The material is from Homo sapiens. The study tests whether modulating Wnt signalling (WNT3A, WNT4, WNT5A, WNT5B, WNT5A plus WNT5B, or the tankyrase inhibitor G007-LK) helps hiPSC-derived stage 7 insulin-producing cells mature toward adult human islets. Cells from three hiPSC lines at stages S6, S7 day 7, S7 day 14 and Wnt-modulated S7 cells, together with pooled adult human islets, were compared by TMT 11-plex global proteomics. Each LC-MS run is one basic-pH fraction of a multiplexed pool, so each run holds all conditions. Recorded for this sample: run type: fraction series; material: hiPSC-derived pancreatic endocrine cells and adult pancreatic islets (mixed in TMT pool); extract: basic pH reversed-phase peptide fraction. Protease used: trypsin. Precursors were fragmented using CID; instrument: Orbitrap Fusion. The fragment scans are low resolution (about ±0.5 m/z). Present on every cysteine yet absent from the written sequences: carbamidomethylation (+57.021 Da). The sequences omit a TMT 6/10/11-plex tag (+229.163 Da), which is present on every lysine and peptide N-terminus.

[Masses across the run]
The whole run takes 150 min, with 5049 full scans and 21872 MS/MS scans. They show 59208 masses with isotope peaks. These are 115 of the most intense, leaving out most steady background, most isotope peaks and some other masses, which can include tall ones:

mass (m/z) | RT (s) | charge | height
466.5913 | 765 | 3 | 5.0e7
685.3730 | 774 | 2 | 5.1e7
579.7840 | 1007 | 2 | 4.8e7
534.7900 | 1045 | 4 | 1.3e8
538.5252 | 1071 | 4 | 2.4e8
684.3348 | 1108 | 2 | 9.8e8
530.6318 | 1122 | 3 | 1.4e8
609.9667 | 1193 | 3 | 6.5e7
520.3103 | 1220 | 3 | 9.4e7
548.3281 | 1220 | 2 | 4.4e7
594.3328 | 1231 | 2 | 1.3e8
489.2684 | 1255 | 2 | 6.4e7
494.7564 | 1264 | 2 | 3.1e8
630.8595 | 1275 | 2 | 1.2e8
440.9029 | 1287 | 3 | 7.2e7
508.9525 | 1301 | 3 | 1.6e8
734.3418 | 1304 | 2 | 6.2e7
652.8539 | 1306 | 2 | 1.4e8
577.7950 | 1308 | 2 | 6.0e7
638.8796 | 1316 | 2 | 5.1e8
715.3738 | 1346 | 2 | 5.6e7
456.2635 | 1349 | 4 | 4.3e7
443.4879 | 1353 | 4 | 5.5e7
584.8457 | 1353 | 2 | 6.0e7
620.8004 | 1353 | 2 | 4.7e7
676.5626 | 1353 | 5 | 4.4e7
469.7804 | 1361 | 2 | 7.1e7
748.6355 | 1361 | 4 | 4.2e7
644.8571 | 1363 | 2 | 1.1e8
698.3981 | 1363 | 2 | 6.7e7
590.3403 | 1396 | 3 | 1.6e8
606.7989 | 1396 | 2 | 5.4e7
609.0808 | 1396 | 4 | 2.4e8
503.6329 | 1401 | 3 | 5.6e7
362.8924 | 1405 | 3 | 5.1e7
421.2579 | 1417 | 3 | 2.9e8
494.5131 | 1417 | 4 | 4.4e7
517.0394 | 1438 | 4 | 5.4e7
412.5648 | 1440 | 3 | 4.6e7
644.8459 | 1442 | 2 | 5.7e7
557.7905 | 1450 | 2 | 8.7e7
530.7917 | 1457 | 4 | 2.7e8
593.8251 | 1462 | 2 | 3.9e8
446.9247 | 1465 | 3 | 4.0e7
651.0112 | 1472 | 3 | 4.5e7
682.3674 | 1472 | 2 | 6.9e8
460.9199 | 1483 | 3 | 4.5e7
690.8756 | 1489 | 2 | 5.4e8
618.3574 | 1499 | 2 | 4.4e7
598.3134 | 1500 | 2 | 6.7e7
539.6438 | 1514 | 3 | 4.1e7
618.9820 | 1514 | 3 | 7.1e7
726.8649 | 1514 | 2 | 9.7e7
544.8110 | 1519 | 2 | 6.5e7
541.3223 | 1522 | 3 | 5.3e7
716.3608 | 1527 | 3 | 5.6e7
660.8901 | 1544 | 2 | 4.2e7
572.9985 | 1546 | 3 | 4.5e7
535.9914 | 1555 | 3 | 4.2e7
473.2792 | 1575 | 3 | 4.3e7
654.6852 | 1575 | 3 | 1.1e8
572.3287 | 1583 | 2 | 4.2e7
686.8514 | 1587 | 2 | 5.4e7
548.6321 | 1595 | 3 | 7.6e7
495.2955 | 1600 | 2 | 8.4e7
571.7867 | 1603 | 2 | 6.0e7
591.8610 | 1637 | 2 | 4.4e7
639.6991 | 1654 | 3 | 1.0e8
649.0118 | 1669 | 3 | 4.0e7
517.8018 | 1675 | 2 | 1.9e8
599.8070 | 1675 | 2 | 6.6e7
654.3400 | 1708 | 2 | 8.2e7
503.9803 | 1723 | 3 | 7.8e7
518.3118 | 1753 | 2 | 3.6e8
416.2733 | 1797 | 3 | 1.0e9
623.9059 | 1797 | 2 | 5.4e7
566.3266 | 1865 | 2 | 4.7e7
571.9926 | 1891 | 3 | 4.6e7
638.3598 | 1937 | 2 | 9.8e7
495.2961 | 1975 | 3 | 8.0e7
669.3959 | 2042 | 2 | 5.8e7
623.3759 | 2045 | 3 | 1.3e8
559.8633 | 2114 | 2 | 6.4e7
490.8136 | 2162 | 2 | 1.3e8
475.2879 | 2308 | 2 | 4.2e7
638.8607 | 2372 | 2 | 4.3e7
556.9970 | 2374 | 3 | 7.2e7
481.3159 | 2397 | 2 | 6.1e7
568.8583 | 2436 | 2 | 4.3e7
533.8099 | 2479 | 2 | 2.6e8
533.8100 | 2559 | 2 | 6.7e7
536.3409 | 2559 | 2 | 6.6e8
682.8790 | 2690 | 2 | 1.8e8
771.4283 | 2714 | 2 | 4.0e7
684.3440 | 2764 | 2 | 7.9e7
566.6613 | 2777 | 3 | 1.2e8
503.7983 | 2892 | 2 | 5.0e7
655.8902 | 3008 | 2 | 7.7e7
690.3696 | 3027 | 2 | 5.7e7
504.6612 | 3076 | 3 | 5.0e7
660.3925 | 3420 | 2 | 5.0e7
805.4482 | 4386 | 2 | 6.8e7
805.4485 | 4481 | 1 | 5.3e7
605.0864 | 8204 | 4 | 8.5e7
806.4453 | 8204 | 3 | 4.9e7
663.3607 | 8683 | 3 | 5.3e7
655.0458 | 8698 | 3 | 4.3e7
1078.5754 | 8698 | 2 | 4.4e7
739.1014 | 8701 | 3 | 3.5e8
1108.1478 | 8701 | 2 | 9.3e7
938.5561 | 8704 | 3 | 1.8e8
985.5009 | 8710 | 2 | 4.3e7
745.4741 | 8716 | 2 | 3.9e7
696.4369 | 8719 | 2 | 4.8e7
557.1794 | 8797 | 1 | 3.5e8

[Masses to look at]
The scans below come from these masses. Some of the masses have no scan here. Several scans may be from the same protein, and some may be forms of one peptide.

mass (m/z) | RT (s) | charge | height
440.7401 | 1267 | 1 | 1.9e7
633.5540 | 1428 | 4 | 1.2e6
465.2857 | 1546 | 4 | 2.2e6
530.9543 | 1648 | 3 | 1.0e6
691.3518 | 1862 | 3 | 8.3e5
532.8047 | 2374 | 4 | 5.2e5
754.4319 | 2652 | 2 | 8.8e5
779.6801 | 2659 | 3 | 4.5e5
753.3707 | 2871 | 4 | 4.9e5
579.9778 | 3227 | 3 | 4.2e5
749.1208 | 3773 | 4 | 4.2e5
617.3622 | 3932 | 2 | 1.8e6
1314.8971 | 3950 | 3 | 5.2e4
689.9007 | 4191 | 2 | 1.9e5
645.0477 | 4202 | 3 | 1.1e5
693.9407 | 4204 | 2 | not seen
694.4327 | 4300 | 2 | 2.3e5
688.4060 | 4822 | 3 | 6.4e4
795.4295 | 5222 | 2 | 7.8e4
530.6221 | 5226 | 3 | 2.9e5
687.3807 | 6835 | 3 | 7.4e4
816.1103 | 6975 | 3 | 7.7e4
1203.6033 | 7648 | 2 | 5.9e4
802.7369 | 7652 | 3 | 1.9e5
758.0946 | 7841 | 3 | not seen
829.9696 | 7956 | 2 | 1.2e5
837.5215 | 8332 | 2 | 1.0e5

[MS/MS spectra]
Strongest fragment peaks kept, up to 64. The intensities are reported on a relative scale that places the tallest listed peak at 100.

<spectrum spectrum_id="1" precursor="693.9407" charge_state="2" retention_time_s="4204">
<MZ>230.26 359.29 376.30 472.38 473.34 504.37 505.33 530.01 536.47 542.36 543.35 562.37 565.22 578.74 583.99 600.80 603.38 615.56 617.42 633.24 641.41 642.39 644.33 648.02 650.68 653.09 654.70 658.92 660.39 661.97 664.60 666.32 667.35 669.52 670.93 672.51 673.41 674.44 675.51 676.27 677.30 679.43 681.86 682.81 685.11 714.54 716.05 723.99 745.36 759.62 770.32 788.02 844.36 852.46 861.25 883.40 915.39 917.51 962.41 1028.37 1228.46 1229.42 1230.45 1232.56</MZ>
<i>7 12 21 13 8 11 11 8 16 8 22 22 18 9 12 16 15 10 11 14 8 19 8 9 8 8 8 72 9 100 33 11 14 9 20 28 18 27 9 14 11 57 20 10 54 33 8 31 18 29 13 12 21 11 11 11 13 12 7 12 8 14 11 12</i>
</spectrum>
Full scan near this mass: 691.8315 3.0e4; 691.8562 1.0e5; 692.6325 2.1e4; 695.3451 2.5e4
Candidates: {"ELAVQIQK": "99%"}
Protein: Eukaryotic initiation factor 4A-III (EIF4A3, P38919)
Peak identities: 376.30 = y1 | 504.37 = y2 | 617.42 = y3 | 745.36 = y4 | 359.29 = b1 | 472.38 = b2 | 543.35 = b3 | 642.39 = b4 | 770.32 = b5 | 883.40 = b6 | 685.11 = parent-H2O²⁺

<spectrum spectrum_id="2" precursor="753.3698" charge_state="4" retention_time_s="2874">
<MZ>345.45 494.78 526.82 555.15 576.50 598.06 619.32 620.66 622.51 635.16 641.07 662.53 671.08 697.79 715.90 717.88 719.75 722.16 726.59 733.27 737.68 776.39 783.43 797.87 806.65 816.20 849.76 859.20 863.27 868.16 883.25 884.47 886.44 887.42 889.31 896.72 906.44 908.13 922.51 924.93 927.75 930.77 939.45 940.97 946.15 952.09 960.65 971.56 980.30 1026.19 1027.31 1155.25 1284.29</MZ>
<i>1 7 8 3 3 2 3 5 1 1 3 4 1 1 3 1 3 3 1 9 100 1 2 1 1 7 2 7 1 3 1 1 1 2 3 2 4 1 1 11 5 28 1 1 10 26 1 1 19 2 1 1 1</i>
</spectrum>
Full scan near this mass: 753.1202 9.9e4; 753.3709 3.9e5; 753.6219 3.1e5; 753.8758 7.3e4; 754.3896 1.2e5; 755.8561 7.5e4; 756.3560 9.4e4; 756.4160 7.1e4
Candidates: {"DFQYNEEEMKADKEEM(+15.99)NR picked at isotope +1": "95%"}
Protein: V-type proton ATPase subunit C 1 (ATP6V1C1, P21283)
Peak identities: 889.31 = y17³⁺ | 980.30 = b12²⁺ | 946.15 = b17³⁺

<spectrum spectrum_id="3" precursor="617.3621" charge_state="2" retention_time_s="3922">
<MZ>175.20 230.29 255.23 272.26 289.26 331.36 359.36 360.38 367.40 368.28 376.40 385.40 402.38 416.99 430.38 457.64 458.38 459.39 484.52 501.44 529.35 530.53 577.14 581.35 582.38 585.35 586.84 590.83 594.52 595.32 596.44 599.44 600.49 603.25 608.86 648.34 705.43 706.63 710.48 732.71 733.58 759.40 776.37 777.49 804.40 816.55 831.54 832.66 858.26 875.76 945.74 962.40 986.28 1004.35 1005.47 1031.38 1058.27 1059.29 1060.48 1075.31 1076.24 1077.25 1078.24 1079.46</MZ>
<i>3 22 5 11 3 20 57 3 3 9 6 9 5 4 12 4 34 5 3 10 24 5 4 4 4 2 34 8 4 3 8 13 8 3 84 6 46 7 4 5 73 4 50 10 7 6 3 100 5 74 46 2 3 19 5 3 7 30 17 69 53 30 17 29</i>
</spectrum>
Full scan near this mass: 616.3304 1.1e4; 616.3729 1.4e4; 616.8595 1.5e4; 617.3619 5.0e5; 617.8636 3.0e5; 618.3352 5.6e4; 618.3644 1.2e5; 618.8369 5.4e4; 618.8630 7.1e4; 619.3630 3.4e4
Candidates: {"EVAGFVLNR": "99%"}
Protein: Lambda-crystallin homolog (CRYL1, Q9Y2S2)
Peak identities: 175.20 = y1 | 289.26 = y2 | 402.38 = y3 | 705.43 = y6 | 776.37 = y7 | 875.76 = y8 | 359.36 = b1 | 458.38 = b2 | 529.35 = b3 | 733.58 = b5 | 832.66 = b6 | 945.74 = b7 | 272.26 = y2-NH3 | 385.40 = y3-NH3 | 484.52 = y4-NH3 | 331.36 = a1 | 430.38 = a2 | 501.44 = y4 or a3 | 360.38 = b1+i | 459.39 = b2+i | 530.53 = b3+i | 706.63 = y6+i | 777.49 = y7+i

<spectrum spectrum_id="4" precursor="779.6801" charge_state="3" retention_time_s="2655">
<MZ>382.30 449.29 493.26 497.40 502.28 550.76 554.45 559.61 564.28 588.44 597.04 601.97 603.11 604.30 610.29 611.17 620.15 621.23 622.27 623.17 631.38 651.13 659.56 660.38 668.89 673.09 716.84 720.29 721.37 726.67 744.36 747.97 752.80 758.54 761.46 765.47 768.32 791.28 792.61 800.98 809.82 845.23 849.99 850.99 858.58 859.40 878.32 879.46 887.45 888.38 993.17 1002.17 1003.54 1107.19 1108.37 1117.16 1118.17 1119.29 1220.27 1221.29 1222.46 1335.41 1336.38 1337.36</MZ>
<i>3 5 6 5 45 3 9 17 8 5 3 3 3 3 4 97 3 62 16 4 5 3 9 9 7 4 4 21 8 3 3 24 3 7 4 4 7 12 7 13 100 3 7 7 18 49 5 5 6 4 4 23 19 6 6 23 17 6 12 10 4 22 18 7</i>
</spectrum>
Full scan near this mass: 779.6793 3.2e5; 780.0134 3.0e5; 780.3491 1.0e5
Candidates: {"LCQCSDNIDPNAVGN(+0.98)CNR": "75%", "LCQCSDNIDPNAVGNCN(+0.98)R": "20%"}
Localization is not certain.
Protein: Laminin subunit gamma-1 (LAMC1, P11047)
Peak identities, assuming the first: 449.29 = y3 | 564.28 = y4 | 621.23 = y5 | 720.29 = y6 | 1002.17 = y9 | 1117.16 = y10 | 559.61 = y10²⁺ | 631.38 = b3 | 878.32 = b5 | 554.45 = b7²⁺ | 1220.27 = b8 | 611.17 = b8²⁺ | 1335.41 = b9 | 716.84 = b10²⁺ | 809.82 = b12²⁺ | 858.58 = b13²⁺ | 791.28 = y7 or b4 | 622.27 = y5+i | 721.37 = y6+i | 1118.17 = y10+i | 1221.29 = b8+i | 1336.38 = b9+i

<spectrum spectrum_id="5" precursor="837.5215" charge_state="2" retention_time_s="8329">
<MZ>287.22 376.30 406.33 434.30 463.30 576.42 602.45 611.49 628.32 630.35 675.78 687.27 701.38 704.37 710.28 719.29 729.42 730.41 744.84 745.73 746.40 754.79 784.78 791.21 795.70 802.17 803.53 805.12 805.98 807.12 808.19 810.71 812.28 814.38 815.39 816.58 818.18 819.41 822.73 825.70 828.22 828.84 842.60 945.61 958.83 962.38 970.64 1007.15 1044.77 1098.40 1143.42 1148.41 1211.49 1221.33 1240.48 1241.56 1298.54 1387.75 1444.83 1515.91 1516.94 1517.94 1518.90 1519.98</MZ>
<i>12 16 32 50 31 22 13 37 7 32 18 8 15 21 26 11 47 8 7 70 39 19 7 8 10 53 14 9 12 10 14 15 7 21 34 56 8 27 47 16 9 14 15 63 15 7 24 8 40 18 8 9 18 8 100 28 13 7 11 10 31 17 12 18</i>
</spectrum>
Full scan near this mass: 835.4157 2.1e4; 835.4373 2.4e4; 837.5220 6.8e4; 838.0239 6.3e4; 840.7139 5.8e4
Candidates: {"GFPVVLQQISK": "99%"}
Protein: Zinc finger FYVE domain-containing protein 26 (ZFYVE26, Q68DK2)
Peak identities: 376.30 = y1 | 463.30 = y2 | 576.42 = y3 | 704.37 = y4 | 945.61 = y6 | 1044.77 = y7 | 1387.75 = y10 | 287.22 = b1 | 434.30 = b2 | 630.35 = b4 | 729.42 = b5 | 842.60 = b6 | 970.64 = b7 | 687.27 = y4-NH3 | 406.33 = a2 | 602.45 = a4 | 828.84 = parent-H2O²⁺ | 730.41 = b5+i

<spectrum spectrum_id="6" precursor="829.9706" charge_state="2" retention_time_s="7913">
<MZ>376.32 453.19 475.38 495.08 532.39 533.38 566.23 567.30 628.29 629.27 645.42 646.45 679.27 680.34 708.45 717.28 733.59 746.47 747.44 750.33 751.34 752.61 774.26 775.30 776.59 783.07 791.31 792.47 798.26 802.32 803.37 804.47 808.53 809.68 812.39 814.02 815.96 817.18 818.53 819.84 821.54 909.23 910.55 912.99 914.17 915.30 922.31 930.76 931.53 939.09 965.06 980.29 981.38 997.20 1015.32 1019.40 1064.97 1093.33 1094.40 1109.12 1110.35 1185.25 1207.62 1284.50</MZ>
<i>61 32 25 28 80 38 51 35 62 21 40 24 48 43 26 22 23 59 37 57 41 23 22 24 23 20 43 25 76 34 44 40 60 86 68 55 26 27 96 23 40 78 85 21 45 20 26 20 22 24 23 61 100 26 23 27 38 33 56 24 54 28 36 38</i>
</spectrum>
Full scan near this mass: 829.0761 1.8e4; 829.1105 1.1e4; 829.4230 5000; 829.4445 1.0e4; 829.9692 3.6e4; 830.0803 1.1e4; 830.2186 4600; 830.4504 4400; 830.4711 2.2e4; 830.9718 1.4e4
Candidates: no reliable match

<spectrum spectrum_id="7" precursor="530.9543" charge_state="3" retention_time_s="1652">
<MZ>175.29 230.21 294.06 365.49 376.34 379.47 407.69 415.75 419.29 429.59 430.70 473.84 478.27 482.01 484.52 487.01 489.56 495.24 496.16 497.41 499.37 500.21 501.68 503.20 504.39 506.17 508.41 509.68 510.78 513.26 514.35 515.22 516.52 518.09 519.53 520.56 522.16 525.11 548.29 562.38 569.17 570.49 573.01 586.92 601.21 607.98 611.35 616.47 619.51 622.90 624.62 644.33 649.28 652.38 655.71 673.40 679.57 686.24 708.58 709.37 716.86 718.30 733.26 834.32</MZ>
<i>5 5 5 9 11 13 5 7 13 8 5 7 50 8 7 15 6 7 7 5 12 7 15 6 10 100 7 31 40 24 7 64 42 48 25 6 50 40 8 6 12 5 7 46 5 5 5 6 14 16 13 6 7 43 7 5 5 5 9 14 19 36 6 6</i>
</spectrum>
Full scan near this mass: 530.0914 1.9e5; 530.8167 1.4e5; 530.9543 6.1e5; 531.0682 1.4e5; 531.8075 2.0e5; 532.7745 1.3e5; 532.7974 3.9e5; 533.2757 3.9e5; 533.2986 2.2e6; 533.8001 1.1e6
Candidates: {"LREETNAEMLR": "99%"}
Protein: GRAM domain-containing protein 4 (GRAMD4, Q6IC98)
Peak identities: 175.29 = y1 | 419.29 = y3 | 548.29 = y4 | 619.51 = y5 | 733.26 = y6 | 834.32 = y7 | 499.37 = b2 | 379.47 = b4²⁺ | 429.59 = b5²⁺ | 487.01 = b6²⁺ | 522.16 = b7²⁺ | 586.92 = b8²⁺ | 652.38 = b9²⁺ | 709.37 = b10²⁺ | 513.26 = b7-H2O²⁺ | 525.11 = parent-H2O³⁺

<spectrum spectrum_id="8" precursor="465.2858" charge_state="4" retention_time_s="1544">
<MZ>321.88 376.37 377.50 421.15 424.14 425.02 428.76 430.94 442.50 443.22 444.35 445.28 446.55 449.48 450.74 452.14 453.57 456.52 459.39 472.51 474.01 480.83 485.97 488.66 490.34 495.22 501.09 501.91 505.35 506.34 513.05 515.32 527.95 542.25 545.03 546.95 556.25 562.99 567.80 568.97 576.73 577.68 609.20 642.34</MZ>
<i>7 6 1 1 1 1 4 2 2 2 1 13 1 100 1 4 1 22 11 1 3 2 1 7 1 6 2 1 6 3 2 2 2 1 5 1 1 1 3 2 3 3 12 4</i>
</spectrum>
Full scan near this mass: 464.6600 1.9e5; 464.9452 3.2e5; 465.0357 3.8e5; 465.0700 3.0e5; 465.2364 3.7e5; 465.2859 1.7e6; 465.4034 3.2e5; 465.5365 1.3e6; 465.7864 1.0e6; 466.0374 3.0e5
Candidates: {"KLM(+15.99)QLQHEK": "98%"}
Protein: Coiled-coil domain-containing protein 6 (CCDC6, Q16204)
Peak identities: 376.37 = y1 | 505.35 = y2 | 642.34 = y3 | 545.03 = b5²⁺ | 609.20 = b6²⁺ | 377.50 = y1+i

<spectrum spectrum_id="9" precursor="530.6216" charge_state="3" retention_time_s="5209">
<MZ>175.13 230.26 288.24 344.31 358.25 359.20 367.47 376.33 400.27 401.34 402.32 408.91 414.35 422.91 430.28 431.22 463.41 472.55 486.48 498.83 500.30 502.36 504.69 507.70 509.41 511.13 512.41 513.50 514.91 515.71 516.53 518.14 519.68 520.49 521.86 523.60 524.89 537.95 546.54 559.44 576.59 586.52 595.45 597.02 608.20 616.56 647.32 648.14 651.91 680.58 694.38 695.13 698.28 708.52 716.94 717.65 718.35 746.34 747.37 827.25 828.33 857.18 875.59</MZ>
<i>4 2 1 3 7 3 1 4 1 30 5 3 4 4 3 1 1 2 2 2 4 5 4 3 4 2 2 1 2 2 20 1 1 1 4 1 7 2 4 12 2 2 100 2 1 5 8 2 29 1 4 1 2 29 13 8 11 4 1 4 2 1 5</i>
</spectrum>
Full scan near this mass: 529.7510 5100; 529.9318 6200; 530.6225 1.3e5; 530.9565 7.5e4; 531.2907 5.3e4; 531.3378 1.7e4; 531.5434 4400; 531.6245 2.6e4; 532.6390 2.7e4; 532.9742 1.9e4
Candidates: {"EAEREVMDLLR": "99%"}
Protein: Laminin subunit gamma-1 (LAMC1, P11047)
Peak identities: 175.13 = y1 | 401.34 = y3 | 647.32 = y5 | 746.34 = y6 | 875.59 = y7 | 616.56 = y10²⁺ | 430.28 = b2 | 559.44 = b3 | 358.25 = b4²⁺ | 422.91 = b5²⁺ | 472.55 = b6²⁺ | 595.45 = b8²⁺ | 651.91 = b9²⁺ | 708.52 = b10²⁺ | 516.53 = y8²⁺ or y4 | 431.22 = b2+i | 648.14 = y5+i | 747.37 = y6+i

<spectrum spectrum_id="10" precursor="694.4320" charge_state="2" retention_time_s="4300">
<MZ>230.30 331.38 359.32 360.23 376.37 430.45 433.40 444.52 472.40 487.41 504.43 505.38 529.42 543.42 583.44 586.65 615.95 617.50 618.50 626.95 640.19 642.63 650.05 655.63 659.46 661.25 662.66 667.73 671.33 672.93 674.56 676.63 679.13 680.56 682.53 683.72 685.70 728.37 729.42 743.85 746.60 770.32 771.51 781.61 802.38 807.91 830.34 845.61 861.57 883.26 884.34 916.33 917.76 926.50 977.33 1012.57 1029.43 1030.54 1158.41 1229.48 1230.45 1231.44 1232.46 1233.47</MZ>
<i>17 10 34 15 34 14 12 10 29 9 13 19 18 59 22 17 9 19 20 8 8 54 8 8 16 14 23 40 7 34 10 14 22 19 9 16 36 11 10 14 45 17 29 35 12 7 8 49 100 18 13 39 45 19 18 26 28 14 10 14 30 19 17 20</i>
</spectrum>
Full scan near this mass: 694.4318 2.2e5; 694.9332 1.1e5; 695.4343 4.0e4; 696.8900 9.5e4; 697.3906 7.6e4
Relative to scan 1, this peptide measures about 0.98 Da heavier. Shared peaks include scan 1's b1, b2, b3, b4 and y1.
Candidates: {"ELAVQIQ(+0.98)K": "55%", "ELAVQ(+0.98)IQK": "45%"}
Localization is not certain.
Protein: Eukaryotic initiation factor 4A-III (EIF4A3, P38919)
Peak identities, assuming the first: 376.37 = y1 | 505.38 = y2 | 618.50 = y3 | 746.60 = y4 | 845.61 = y5 | 359.32 = b1 | 472.40 = b2 | 543.42 = b3 | 642.63 = b4 | 487.41 = y2-H2O | 331.38 = a1 | 444.52 = a2 | 685.70 = parent-H2O²⁺

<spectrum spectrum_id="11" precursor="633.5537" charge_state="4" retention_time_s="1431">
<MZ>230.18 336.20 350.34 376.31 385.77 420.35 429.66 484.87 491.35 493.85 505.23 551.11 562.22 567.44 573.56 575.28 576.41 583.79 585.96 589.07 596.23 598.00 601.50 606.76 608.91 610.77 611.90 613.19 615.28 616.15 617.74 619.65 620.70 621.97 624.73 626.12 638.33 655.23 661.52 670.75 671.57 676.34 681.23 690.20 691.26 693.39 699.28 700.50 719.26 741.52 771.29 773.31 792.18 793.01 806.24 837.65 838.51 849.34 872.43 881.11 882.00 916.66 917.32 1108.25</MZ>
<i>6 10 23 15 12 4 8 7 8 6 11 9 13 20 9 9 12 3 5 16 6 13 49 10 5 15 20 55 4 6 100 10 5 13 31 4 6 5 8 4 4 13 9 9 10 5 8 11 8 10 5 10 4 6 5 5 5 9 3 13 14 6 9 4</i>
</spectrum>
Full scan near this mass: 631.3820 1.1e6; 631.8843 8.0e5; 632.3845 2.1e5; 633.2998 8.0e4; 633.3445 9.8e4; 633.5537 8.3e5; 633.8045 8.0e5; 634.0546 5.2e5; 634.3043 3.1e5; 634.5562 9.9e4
Candidates: {"CN(+0.98)GHASECM(+15.99)KNEFDK": "99%"}
Protein: Laminin subunit gamma-1 (LAMC1, P11047)
Peak identities: 376.31 = y1 | 491.35 = y2 | 638.33 = y3 | 693.39 = y7²⁺ | 773.31 = y8²⁺ | 917.32 = y11²⁺ | 611.90 = y11³⁺ | 676.34 = y13³⁺ | 505.23 = b2 | 562.22 = b3 | 699.28 = b4 | 350.34 = b4²⁺ | 385.77 = b5²⁺ | 493.85 = b7²⁺ | 573.56 = b8²⁺ | 551.11 = b10³⁺ | 589.07 = b11³⁺ | 681.23 = b4-H2O or b13³⁺

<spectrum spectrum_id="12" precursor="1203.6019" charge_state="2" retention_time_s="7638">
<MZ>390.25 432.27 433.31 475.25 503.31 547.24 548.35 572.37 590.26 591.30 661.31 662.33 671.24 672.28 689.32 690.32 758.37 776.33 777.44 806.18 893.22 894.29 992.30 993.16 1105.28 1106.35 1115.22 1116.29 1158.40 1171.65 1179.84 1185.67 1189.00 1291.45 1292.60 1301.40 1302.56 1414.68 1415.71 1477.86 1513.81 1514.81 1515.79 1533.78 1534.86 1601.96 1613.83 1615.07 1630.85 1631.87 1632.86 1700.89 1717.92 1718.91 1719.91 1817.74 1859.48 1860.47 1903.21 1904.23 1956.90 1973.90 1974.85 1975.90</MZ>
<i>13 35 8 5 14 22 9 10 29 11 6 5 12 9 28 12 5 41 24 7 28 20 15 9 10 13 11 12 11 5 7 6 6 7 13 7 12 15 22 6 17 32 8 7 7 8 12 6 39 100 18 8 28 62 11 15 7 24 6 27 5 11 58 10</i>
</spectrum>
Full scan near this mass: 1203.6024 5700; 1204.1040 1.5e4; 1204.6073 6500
Candidates: {"CLSVSPGGQWLVSGSDDGSLR": "99%"}
Protein: Ribosome biogenesis protein BOP1 (BOP1, Q14137)
Peak identities: 432.27 = y4 | 547.24 = y5 | 806.18 = y8 | 893.22 = y9 | 992.30 = y10 | 1105.28 = y11 | 1291.45 = y12 | 1533.78 = y15 | 1630.85 = y16 | 1717.92 = y17 | 390.25 = b1 | 503.31 = b2 | 590.26 = b3 | 689.32 = b4 | 776.33 = b5 | 1301.40 = b10 | 1414.68 = b11 | 1513.81 = b12 | 1974.85 = b17 | 1613.83 = y16-NH3 | 1700.89 = y17-NH3 | 572.37 = b3-H2O | 671.24 = b4-H2O | 758.37 = b5-H2O | 1956.90 = b17-H2O | 475.25 = a2 | 661.31 = a4 | 433.31 = y4+i | 548.35 = y5+i | 591.30 = b3+i | 690.32 = b4+i | 777.44 = b5+i | 894.29 = y9+i | 993.16 = y10+i | 1534.86 = y15+i | 1975.90 = b17+i

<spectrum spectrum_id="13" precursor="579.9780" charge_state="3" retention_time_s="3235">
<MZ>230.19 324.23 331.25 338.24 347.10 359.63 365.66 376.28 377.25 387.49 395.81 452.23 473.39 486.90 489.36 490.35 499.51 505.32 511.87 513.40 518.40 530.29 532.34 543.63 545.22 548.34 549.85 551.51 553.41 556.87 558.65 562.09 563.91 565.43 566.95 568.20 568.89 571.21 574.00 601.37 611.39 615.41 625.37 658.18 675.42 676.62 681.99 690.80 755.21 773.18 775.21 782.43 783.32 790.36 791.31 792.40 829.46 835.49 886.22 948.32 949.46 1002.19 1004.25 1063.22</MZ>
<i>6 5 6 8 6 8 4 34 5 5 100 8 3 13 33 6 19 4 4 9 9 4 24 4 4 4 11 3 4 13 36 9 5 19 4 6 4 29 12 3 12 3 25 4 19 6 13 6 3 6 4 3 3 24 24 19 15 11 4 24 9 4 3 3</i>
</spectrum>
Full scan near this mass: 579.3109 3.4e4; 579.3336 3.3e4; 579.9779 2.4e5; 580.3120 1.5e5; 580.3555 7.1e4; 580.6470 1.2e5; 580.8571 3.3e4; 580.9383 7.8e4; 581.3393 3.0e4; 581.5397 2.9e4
Candidates: {"RCEDICWIK": "99%"}
Protein: N(6)-adenosine-methyltransferase non-catalytic subunit METTL14 (METTL14, Q9HCE5)
Peak identities: 376.28 = y1 | 489.36 = y2 | 675.42 = y3 | 835.49 = y4 | 790.36 = b4 | 395.81 = b4²⁺ | 452.23 = b5²⁺ | 625.37 = b7²⁺ | 681.99 = b8²⁺ | 518.40 = a2 | 338.24 = b3²⁺ or y3²⁺ | 532.34 = y6²⁺ or b6²⁺ | 574.00 = parent-H2O³⁺ | 377.25 = y1+i | 490.35 = y2+i

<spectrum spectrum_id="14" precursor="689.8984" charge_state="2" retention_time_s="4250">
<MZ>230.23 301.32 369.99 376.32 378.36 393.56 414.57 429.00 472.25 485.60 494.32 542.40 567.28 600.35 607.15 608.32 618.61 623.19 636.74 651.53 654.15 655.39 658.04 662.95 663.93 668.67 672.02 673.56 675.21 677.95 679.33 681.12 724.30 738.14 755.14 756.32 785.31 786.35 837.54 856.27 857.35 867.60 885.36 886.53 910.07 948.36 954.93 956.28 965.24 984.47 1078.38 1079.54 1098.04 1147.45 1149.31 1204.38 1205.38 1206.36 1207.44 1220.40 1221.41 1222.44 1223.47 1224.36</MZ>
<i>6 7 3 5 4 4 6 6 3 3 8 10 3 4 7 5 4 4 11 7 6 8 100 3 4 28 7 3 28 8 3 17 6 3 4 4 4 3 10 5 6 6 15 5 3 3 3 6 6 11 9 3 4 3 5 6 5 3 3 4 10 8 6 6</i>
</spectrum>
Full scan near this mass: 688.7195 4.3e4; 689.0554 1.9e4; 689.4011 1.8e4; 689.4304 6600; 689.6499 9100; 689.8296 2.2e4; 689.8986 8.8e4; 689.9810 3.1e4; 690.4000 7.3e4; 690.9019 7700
Candidates: {"ALQLTEVYGR": "99%"}
Protein: Zinc finger FYVE domain-containing protein 26 (ZFYVE26, Q68DK2)
Peak identities: 494.32 = y4 | 623.19 = y5 | 724.30 = y6 | 837.54 = y7 | 1078.38 = y9 | 301.32 = b1 | 542.40 = b3 | 655.39 = b4 | 756.32 = b5 | 885.36 = b6 | 984.47 = b7 | 948.36 = y8-NH3 | 867.60 = b6-H2O | 681.12 = parent-H2O²⁺ | 886.53 = b6+i | 1079.54 = y9+i

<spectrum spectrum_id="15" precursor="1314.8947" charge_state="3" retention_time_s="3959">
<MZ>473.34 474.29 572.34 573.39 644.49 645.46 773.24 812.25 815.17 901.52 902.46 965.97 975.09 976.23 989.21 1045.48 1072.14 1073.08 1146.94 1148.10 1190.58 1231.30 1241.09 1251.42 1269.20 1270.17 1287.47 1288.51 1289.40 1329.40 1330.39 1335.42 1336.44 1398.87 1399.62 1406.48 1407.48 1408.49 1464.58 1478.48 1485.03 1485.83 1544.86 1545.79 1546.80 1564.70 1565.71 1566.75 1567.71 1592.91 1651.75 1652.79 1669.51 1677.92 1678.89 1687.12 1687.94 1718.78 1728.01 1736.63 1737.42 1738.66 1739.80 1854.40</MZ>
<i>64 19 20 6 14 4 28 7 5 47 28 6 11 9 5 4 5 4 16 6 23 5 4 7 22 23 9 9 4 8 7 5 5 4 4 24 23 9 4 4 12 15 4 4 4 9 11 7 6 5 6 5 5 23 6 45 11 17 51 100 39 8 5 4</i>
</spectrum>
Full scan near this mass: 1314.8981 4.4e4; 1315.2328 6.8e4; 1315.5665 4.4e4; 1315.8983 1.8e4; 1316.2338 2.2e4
Candidates: {"CSDGYYGDSTAGTSSDCQPCPCPGGSSCAVVPK": "99%"}
Protein: Laminin subunit gamma-1 (LAMC1, P11047)
Peak identities: 473.34 = y2 | 572.34 = y3 | 902.46 = y6 | 1190.58 = y10 | 1287.47 = y11 | 644.49 = y11²⁺ | 1544.86 = y13 | 901.52 = y15²⁺ | 1045.48 = y17²⁺ | 1146.94 = y19²⁺ | 1269.20 = y22²⁺ | 1485.03 = y27²⁺ | 812.25 = b5 | 1335.42 = b10 | 1406.48 = b11 | 1564.70 = b13 | 1651.75 = b14 | 474.29 = y2+i | 573.39 = y3+i | 1407.48 = b11+i | 1545.79 = y13+i | 1652.79 = b14+i

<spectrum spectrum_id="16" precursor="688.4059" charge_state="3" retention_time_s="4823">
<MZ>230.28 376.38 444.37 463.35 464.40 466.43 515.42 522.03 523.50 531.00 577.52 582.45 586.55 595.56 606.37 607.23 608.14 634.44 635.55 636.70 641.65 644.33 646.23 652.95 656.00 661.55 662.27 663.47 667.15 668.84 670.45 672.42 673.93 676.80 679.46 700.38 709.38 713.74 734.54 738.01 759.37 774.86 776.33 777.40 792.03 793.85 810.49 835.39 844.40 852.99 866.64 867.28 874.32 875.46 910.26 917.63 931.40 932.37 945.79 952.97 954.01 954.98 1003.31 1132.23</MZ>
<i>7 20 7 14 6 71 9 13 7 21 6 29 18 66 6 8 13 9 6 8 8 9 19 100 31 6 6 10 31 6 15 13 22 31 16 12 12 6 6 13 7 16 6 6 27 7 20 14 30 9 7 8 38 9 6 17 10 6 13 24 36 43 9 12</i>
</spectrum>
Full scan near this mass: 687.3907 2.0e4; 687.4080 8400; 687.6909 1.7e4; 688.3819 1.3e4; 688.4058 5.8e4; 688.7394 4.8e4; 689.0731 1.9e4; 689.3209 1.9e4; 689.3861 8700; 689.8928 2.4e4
Candidates: {"TLAMLDEEPKTK": "99%"}
Protein: Replication factor C subunit 1 (RFC1, P35251)
Peak identities: 376.38 = y1 | 931.40 = y4 | 466.43 = y4²⁺ | 531.00 = y5²⁺ | 595.56 = y6²⁺ | 652.95 = y7²⁺ | 709.38 = y8²⁺ | 774.86 = y9²⁺ | 810.49 = y10²⁺ | 867.28 = y11²⁺ | 444.37 = b2 | 515.42 = b3 | 646.23 = b4 | 759.37 = b5 | 874.32 = b6 | 1003.31 = b7 | 793.85 = b10²⁺ | 844.40 = b11²⁺ | 700.38 = y8-H2O²⁺ | 606.37 = b9-H2O²⁺ | 835.39 = b11-H2O²⁺ | 875.46 = b6+i | 932.37 = y4+i

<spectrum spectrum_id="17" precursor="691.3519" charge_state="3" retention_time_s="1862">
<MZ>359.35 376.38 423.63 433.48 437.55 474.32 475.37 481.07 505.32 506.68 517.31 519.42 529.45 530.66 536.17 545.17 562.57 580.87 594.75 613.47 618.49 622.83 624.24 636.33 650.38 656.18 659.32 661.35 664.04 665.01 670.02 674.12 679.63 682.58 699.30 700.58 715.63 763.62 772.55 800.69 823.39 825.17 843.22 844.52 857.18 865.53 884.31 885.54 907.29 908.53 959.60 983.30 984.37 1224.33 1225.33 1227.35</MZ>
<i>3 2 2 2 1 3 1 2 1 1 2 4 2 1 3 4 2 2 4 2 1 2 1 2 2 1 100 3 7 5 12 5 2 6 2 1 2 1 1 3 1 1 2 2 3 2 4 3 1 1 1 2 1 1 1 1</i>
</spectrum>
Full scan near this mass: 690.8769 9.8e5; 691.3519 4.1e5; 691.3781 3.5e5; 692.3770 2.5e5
Candidates: {"NMM(+15.99)NHSQVGQGIGIPSR picked at isotope +1": "70%", "NM(+15.99)MNHSQVGQGIGIPSR picked at isotope +1": "25%"}
Localization is not certain.
Protein: CCR4-NOT transcription complex subunit 2 (CNOT2, Q9NZN8)
Peak identities, assuming the first: 359.35 = y3 | 529.45 = y5 | 481.07 = b6²⁺ | 800.69 = b13²⁺ | 857.18 = b14²⁺ | 682.58 = y7-NH3 | 659.32 = y13-H2O²⁺

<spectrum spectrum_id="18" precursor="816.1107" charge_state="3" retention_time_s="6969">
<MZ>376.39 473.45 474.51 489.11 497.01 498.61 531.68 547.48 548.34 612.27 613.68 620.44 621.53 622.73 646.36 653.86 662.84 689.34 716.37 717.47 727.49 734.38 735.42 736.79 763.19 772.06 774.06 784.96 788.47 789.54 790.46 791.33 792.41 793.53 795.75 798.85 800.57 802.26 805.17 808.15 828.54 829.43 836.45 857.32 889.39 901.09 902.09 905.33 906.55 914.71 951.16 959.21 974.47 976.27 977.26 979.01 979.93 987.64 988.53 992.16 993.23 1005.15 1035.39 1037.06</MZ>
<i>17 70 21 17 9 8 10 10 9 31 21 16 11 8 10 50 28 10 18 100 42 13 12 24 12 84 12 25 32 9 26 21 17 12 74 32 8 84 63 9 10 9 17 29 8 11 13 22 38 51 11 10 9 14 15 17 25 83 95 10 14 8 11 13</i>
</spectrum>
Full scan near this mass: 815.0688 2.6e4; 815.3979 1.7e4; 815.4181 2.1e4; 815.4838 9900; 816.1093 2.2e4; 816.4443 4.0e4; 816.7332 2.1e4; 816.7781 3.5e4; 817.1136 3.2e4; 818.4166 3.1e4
Candidates: {"EQLHVSAVETFANGNFPK": "99%"}
Protein: Tetratricopeptide repeat protein 38 (TTC38, Q5R3I4)
Peak identities: 473.45 = y2 | 620.44 = y3 | 734.38 = y4 | 836.45 = b5 | 547.48 = b8²⁺ | 612.27 = b9²⁺ | 828.54 = b13²⁺ | 987.64 = b16²⁺ | 716.37 = y4-H2O | 474.51 = y2+i

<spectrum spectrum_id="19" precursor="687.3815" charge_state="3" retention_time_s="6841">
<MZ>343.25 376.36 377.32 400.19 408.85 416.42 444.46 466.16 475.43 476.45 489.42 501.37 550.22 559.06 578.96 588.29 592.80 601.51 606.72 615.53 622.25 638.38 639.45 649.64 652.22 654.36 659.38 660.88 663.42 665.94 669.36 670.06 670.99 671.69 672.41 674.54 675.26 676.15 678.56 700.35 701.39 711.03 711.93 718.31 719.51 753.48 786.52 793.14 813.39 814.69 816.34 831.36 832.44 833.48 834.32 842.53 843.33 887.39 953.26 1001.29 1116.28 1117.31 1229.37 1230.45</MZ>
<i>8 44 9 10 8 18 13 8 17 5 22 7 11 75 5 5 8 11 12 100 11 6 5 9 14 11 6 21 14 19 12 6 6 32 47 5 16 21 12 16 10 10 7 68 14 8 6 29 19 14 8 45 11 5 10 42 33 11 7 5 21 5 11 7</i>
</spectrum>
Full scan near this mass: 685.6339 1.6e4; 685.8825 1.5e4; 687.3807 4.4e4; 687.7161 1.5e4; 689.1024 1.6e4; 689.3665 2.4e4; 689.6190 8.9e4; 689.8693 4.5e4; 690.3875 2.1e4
Candidates: {"DTLQEANDILNN(+0.98)LK": "60%", "DTLQEANDILN(+0.98)NLK": "40%"}
Localization is not certain.
Protein: Laminin subunit gamma-1 (LAMC1, P11047)
Peak identities, assuming the first: 376.36 = y1 | 489.42 = y2 | 718.31 = y4 | 831.36 = y5 | 416.42 = y5²⁺ | 816.34 = b5 | 887.39 = b6 | 1001.29 = b7 | 501.37 = b7²⁺ | 1116.28 = b8 | 1229.37 = b9 | 615.53 = b9²⁺ | 671.69 = b10²⁺ | 786.52 = b12²⁺ | 842.53 = b13²⁺ | 700.35 = y4-H2O | 813.39 = y5-H2O | 669.36 = b4-H2O | 559.06 = b8²⁺ or b3 | 377.32 = y1+i | 701.39 = y4-H2O+i | 719.51 = y4+i | 832.44 = y5+i | 1117.31 = b8+i | 1230.45 = b9+i

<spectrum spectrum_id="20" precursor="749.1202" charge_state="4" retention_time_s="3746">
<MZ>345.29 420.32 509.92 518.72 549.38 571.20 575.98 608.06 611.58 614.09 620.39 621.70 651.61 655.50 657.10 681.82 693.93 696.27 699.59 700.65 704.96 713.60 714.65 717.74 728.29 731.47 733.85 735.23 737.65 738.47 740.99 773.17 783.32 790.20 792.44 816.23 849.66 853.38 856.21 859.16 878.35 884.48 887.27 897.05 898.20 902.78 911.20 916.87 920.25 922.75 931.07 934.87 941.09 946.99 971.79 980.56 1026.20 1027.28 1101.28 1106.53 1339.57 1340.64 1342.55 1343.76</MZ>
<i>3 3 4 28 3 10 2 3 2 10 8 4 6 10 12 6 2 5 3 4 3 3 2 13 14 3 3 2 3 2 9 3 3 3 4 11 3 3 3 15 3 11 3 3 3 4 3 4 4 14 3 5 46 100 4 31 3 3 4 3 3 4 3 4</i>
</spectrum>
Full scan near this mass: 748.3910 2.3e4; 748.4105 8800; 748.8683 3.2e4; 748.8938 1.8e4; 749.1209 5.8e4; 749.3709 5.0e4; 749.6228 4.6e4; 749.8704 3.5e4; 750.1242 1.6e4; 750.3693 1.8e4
Candidates: {"DFQYNEEEMKADKEEMNR": "99%"}
Protein: V-type proton ATPase subunit C 1 (ATP6V1C1, P21283)
Peak identities: 420.32 = y3 | 549.38 = y4 | 518.72 = y6²⁺ | 790.20 = y9²⁺ | 920.25 = y11²⁺ | 614.09 = y11³⁺ | 657.10 = y12³⁺ | 345.29 = b1 | 620.39 = b3 | 783.32 = b4 | 922.75 = b11²⁺ | 816.23 = b14³⁺ | 859.16 = b15³⁺

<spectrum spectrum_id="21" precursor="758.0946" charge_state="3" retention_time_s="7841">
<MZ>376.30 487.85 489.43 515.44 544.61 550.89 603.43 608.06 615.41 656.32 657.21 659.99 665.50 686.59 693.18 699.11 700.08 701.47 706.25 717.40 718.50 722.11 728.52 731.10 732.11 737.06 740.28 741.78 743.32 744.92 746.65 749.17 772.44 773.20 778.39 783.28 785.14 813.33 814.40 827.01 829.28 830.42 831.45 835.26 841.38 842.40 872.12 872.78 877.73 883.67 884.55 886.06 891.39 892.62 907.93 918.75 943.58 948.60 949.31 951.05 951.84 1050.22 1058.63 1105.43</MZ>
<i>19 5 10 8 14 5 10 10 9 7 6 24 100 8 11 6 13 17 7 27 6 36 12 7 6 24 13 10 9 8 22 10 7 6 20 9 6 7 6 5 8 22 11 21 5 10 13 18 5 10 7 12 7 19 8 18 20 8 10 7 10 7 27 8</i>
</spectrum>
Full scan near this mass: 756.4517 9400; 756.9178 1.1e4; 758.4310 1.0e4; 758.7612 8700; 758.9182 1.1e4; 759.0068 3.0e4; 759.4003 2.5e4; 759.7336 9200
Candidates: {"GRDTLQEANDILNNLK": "99%"}
Protein: Laminin subunit gamma-1 (LAMC1, P11047)
Peak identities: 376.30 = y1 | 489.43 = y2 | 603.43 = y3 | 717.40 = y4 | 830.42 = y5 | 943.58 = y6 | 1058.63 = y7 | 772.44 = b5 | 515.44 = b7²⁺ | 550.89 = b8²⁺ | 608.06 = b9²⁺ | 665.50 = b10²⁺ | 722.11 = b11²⁺ | 778.39 = b12²⁺ | 892.62 = b14²⁺ | 949.31 = b15²⁺ | 883.67 = b14-H2O²⁺ | 718.50 = y4+i | 831.45 = y5+i

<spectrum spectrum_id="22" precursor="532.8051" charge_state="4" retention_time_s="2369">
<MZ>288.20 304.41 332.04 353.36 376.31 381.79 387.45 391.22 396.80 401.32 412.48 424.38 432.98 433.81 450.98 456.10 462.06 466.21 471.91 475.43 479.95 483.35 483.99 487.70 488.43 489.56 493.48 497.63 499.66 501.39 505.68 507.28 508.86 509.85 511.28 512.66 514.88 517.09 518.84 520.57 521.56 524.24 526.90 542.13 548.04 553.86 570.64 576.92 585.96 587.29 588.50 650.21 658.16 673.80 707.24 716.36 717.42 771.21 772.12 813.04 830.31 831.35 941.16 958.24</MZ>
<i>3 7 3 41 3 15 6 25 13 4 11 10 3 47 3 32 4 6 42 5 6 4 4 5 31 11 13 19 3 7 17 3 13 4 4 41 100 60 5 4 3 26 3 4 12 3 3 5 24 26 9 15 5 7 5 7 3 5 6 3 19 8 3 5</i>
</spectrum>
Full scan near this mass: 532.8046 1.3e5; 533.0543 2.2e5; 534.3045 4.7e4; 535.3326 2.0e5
Candidates: {"GKEHM(+15.99)IQNEVSILR": "99%"}
Protein: Serine/threonine-protein kinase DCLK1 (DCLK1, O15075)
Peak identities: 288.20 = y2 | 401.32 = y3 | 488.43 = y4 | 587.29 = y5 | 716.36 = y6 | 830.31 = y7 | 456.10 = b4²⁺ | 585.96 = b6²⁺ | 650.21 = b7²⁺ | 433.81 = b7³⁺ | 471.91 = b8³⁺ | 514.88 = b9³⁺ | 489.56 = y4+i | 717.42 = y6+i | 831.35 = y7+i

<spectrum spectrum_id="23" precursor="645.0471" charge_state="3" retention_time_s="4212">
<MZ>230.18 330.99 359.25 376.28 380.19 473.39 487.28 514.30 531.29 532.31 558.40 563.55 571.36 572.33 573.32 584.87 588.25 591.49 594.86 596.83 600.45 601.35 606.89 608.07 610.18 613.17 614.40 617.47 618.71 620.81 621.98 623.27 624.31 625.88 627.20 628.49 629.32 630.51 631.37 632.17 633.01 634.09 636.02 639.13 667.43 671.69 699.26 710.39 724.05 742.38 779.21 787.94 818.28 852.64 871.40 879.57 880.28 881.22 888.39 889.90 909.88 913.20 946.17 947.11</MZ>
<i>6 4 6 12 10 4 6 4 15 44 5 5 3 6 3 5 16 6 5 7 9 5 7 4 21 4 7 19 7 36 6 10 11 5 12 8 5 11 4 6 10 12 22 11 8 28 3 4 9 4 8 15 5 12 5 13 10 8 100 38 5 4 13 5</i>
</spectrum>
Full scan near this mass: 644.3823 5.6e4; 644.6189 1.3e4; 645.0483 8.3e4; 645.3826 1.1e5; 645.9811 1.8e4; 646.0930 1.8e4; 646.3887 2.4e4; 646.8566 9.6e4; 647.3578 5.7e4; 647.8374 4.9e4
Candidates: {"EQLAFQVEQVKR": "99%"}
Protein: Huntingtin-interacting protein 1-related protein (HIP1R, O75146)
Peak identities: 532.31 = y2 | 380.19 = y4²⁺ | 888.39 = y5 | 558.40 = y7²⁺ | 667.43 = y9²⁺ | 724.05 = y10²⁺ | 787.94 = y11²⁺ | 359.25 = b1 | 487.28 = b2 | 600.45 = b3 | 818.28 = b5 | 588.25 = b8²⁺ | 880.28 = b11²⁺ | 742.38 = y4-NH3 | 572.33 = a3 | 639.13 = parent-H2O³⁺

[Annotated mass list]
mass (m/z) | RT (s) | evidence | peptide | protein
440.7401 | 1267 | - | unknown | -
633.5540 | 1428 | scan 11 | CN(+0.98)GHASECM(+15.99)KNEFDK | LAMC1
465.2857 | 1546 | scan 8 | KLM(+15.99)QLQHEK | CCDC6
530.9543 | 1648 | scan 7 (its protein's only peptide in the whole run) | LREETNAEMLR | GRAMD4 (rests on one peptide)
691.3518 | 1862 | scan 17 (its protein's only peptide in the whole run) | NMM(+15.99)NHSQVGQGIGIPSR picked at isotope +1 (site uncertain) | CNOT2 (rests on one peptide)
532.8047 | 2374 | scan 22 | GKEHM(+15.99)IQNEVSILR | DCLK1
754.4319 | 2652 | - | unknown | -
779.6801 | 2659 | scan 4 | LCQCSDNIDPNAVGN(+0.98)CNR (site uncertain) | LAMC1
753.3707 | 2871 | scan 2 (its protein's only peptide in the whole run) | DFQYNEEEMKADKEEM(+15.99)NR picked at isotope +1 | ATP6V1C1 (rests on one peptide)
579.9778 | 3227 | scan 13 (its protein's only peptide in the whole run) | RCEDICWIK | METTL14 (rests on one peptide)
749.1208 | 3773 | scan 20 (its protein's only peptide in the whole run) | DFQYNEEEMKADKEEMNR | ATP6V1C1 (rests on one peptide)
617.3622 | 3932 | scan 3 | EVAGFVLNR | CRYL1
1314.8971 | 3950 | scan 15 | CSDGYYGDSTAGTSSDCQPCPCPGGSSCAVVPK | LAMC1
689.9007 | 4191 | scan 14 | ALQLTEVYGR | ZFYVE26
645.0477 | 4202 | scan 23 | EQLAFQVEQVKR | HIP1R
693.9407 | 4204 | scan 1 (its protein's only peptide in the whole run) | ELAVQIQK | EIF4A3 (rests on one peptide)
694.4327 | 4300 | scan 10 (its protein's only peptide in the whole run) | ELAVQIQ(+0.98)K (site uncertain) | EIF4A3 (rests on one peptide)
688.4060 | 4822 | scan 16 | TLAMLDEEPKTK | RFC1
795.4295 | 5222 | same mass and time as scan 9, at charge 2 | EAEREVMDLLR | LAMC1
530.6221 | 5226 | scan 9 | EAEREVMDLLR | LAMC1
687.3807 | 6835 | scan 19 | DTLQEANDILNN(+0.98)LK (site uncertain) | LAMC1
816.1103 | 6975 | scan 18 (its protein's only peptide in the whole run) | EQLHVSAVETFANGNFPK | TTC38 (rests on one peptide)
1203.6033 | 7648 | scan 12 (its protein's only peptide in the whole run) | CLSVSPGGQWLVSGSDDGSLR | BOP1 (rests on one peptide)
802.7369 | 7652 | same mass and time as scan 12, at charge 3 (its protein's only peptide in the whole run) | CLSVSPGGQWLVSGSDDGSLR | BOP1 (rests on one peptide)
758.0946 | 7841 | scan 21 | GRDTLQEANDILNNLK | LAMC1
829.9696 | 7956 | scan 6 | unknown | -
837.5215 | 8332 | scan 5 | GFPVVLQQISK | ZFYVE26

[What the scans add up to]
- Scans 4, 9, 11, 15, 19 and 21: 6 peptides of Laminin subunit gamma-1 (LAMC1, P11047). These scans cover residues 288-302, 754-786, 827-844, 1077-1087 and 1356-1371 of its 1609 residues.
- Scans 5 and 14: 2 peptides of Zinc finger FYVE domain-containing protein 26 (ZFYVE26, Q68DK2). These scans cover residues 1022-1032 and 1429-1438 of its 2539 residues.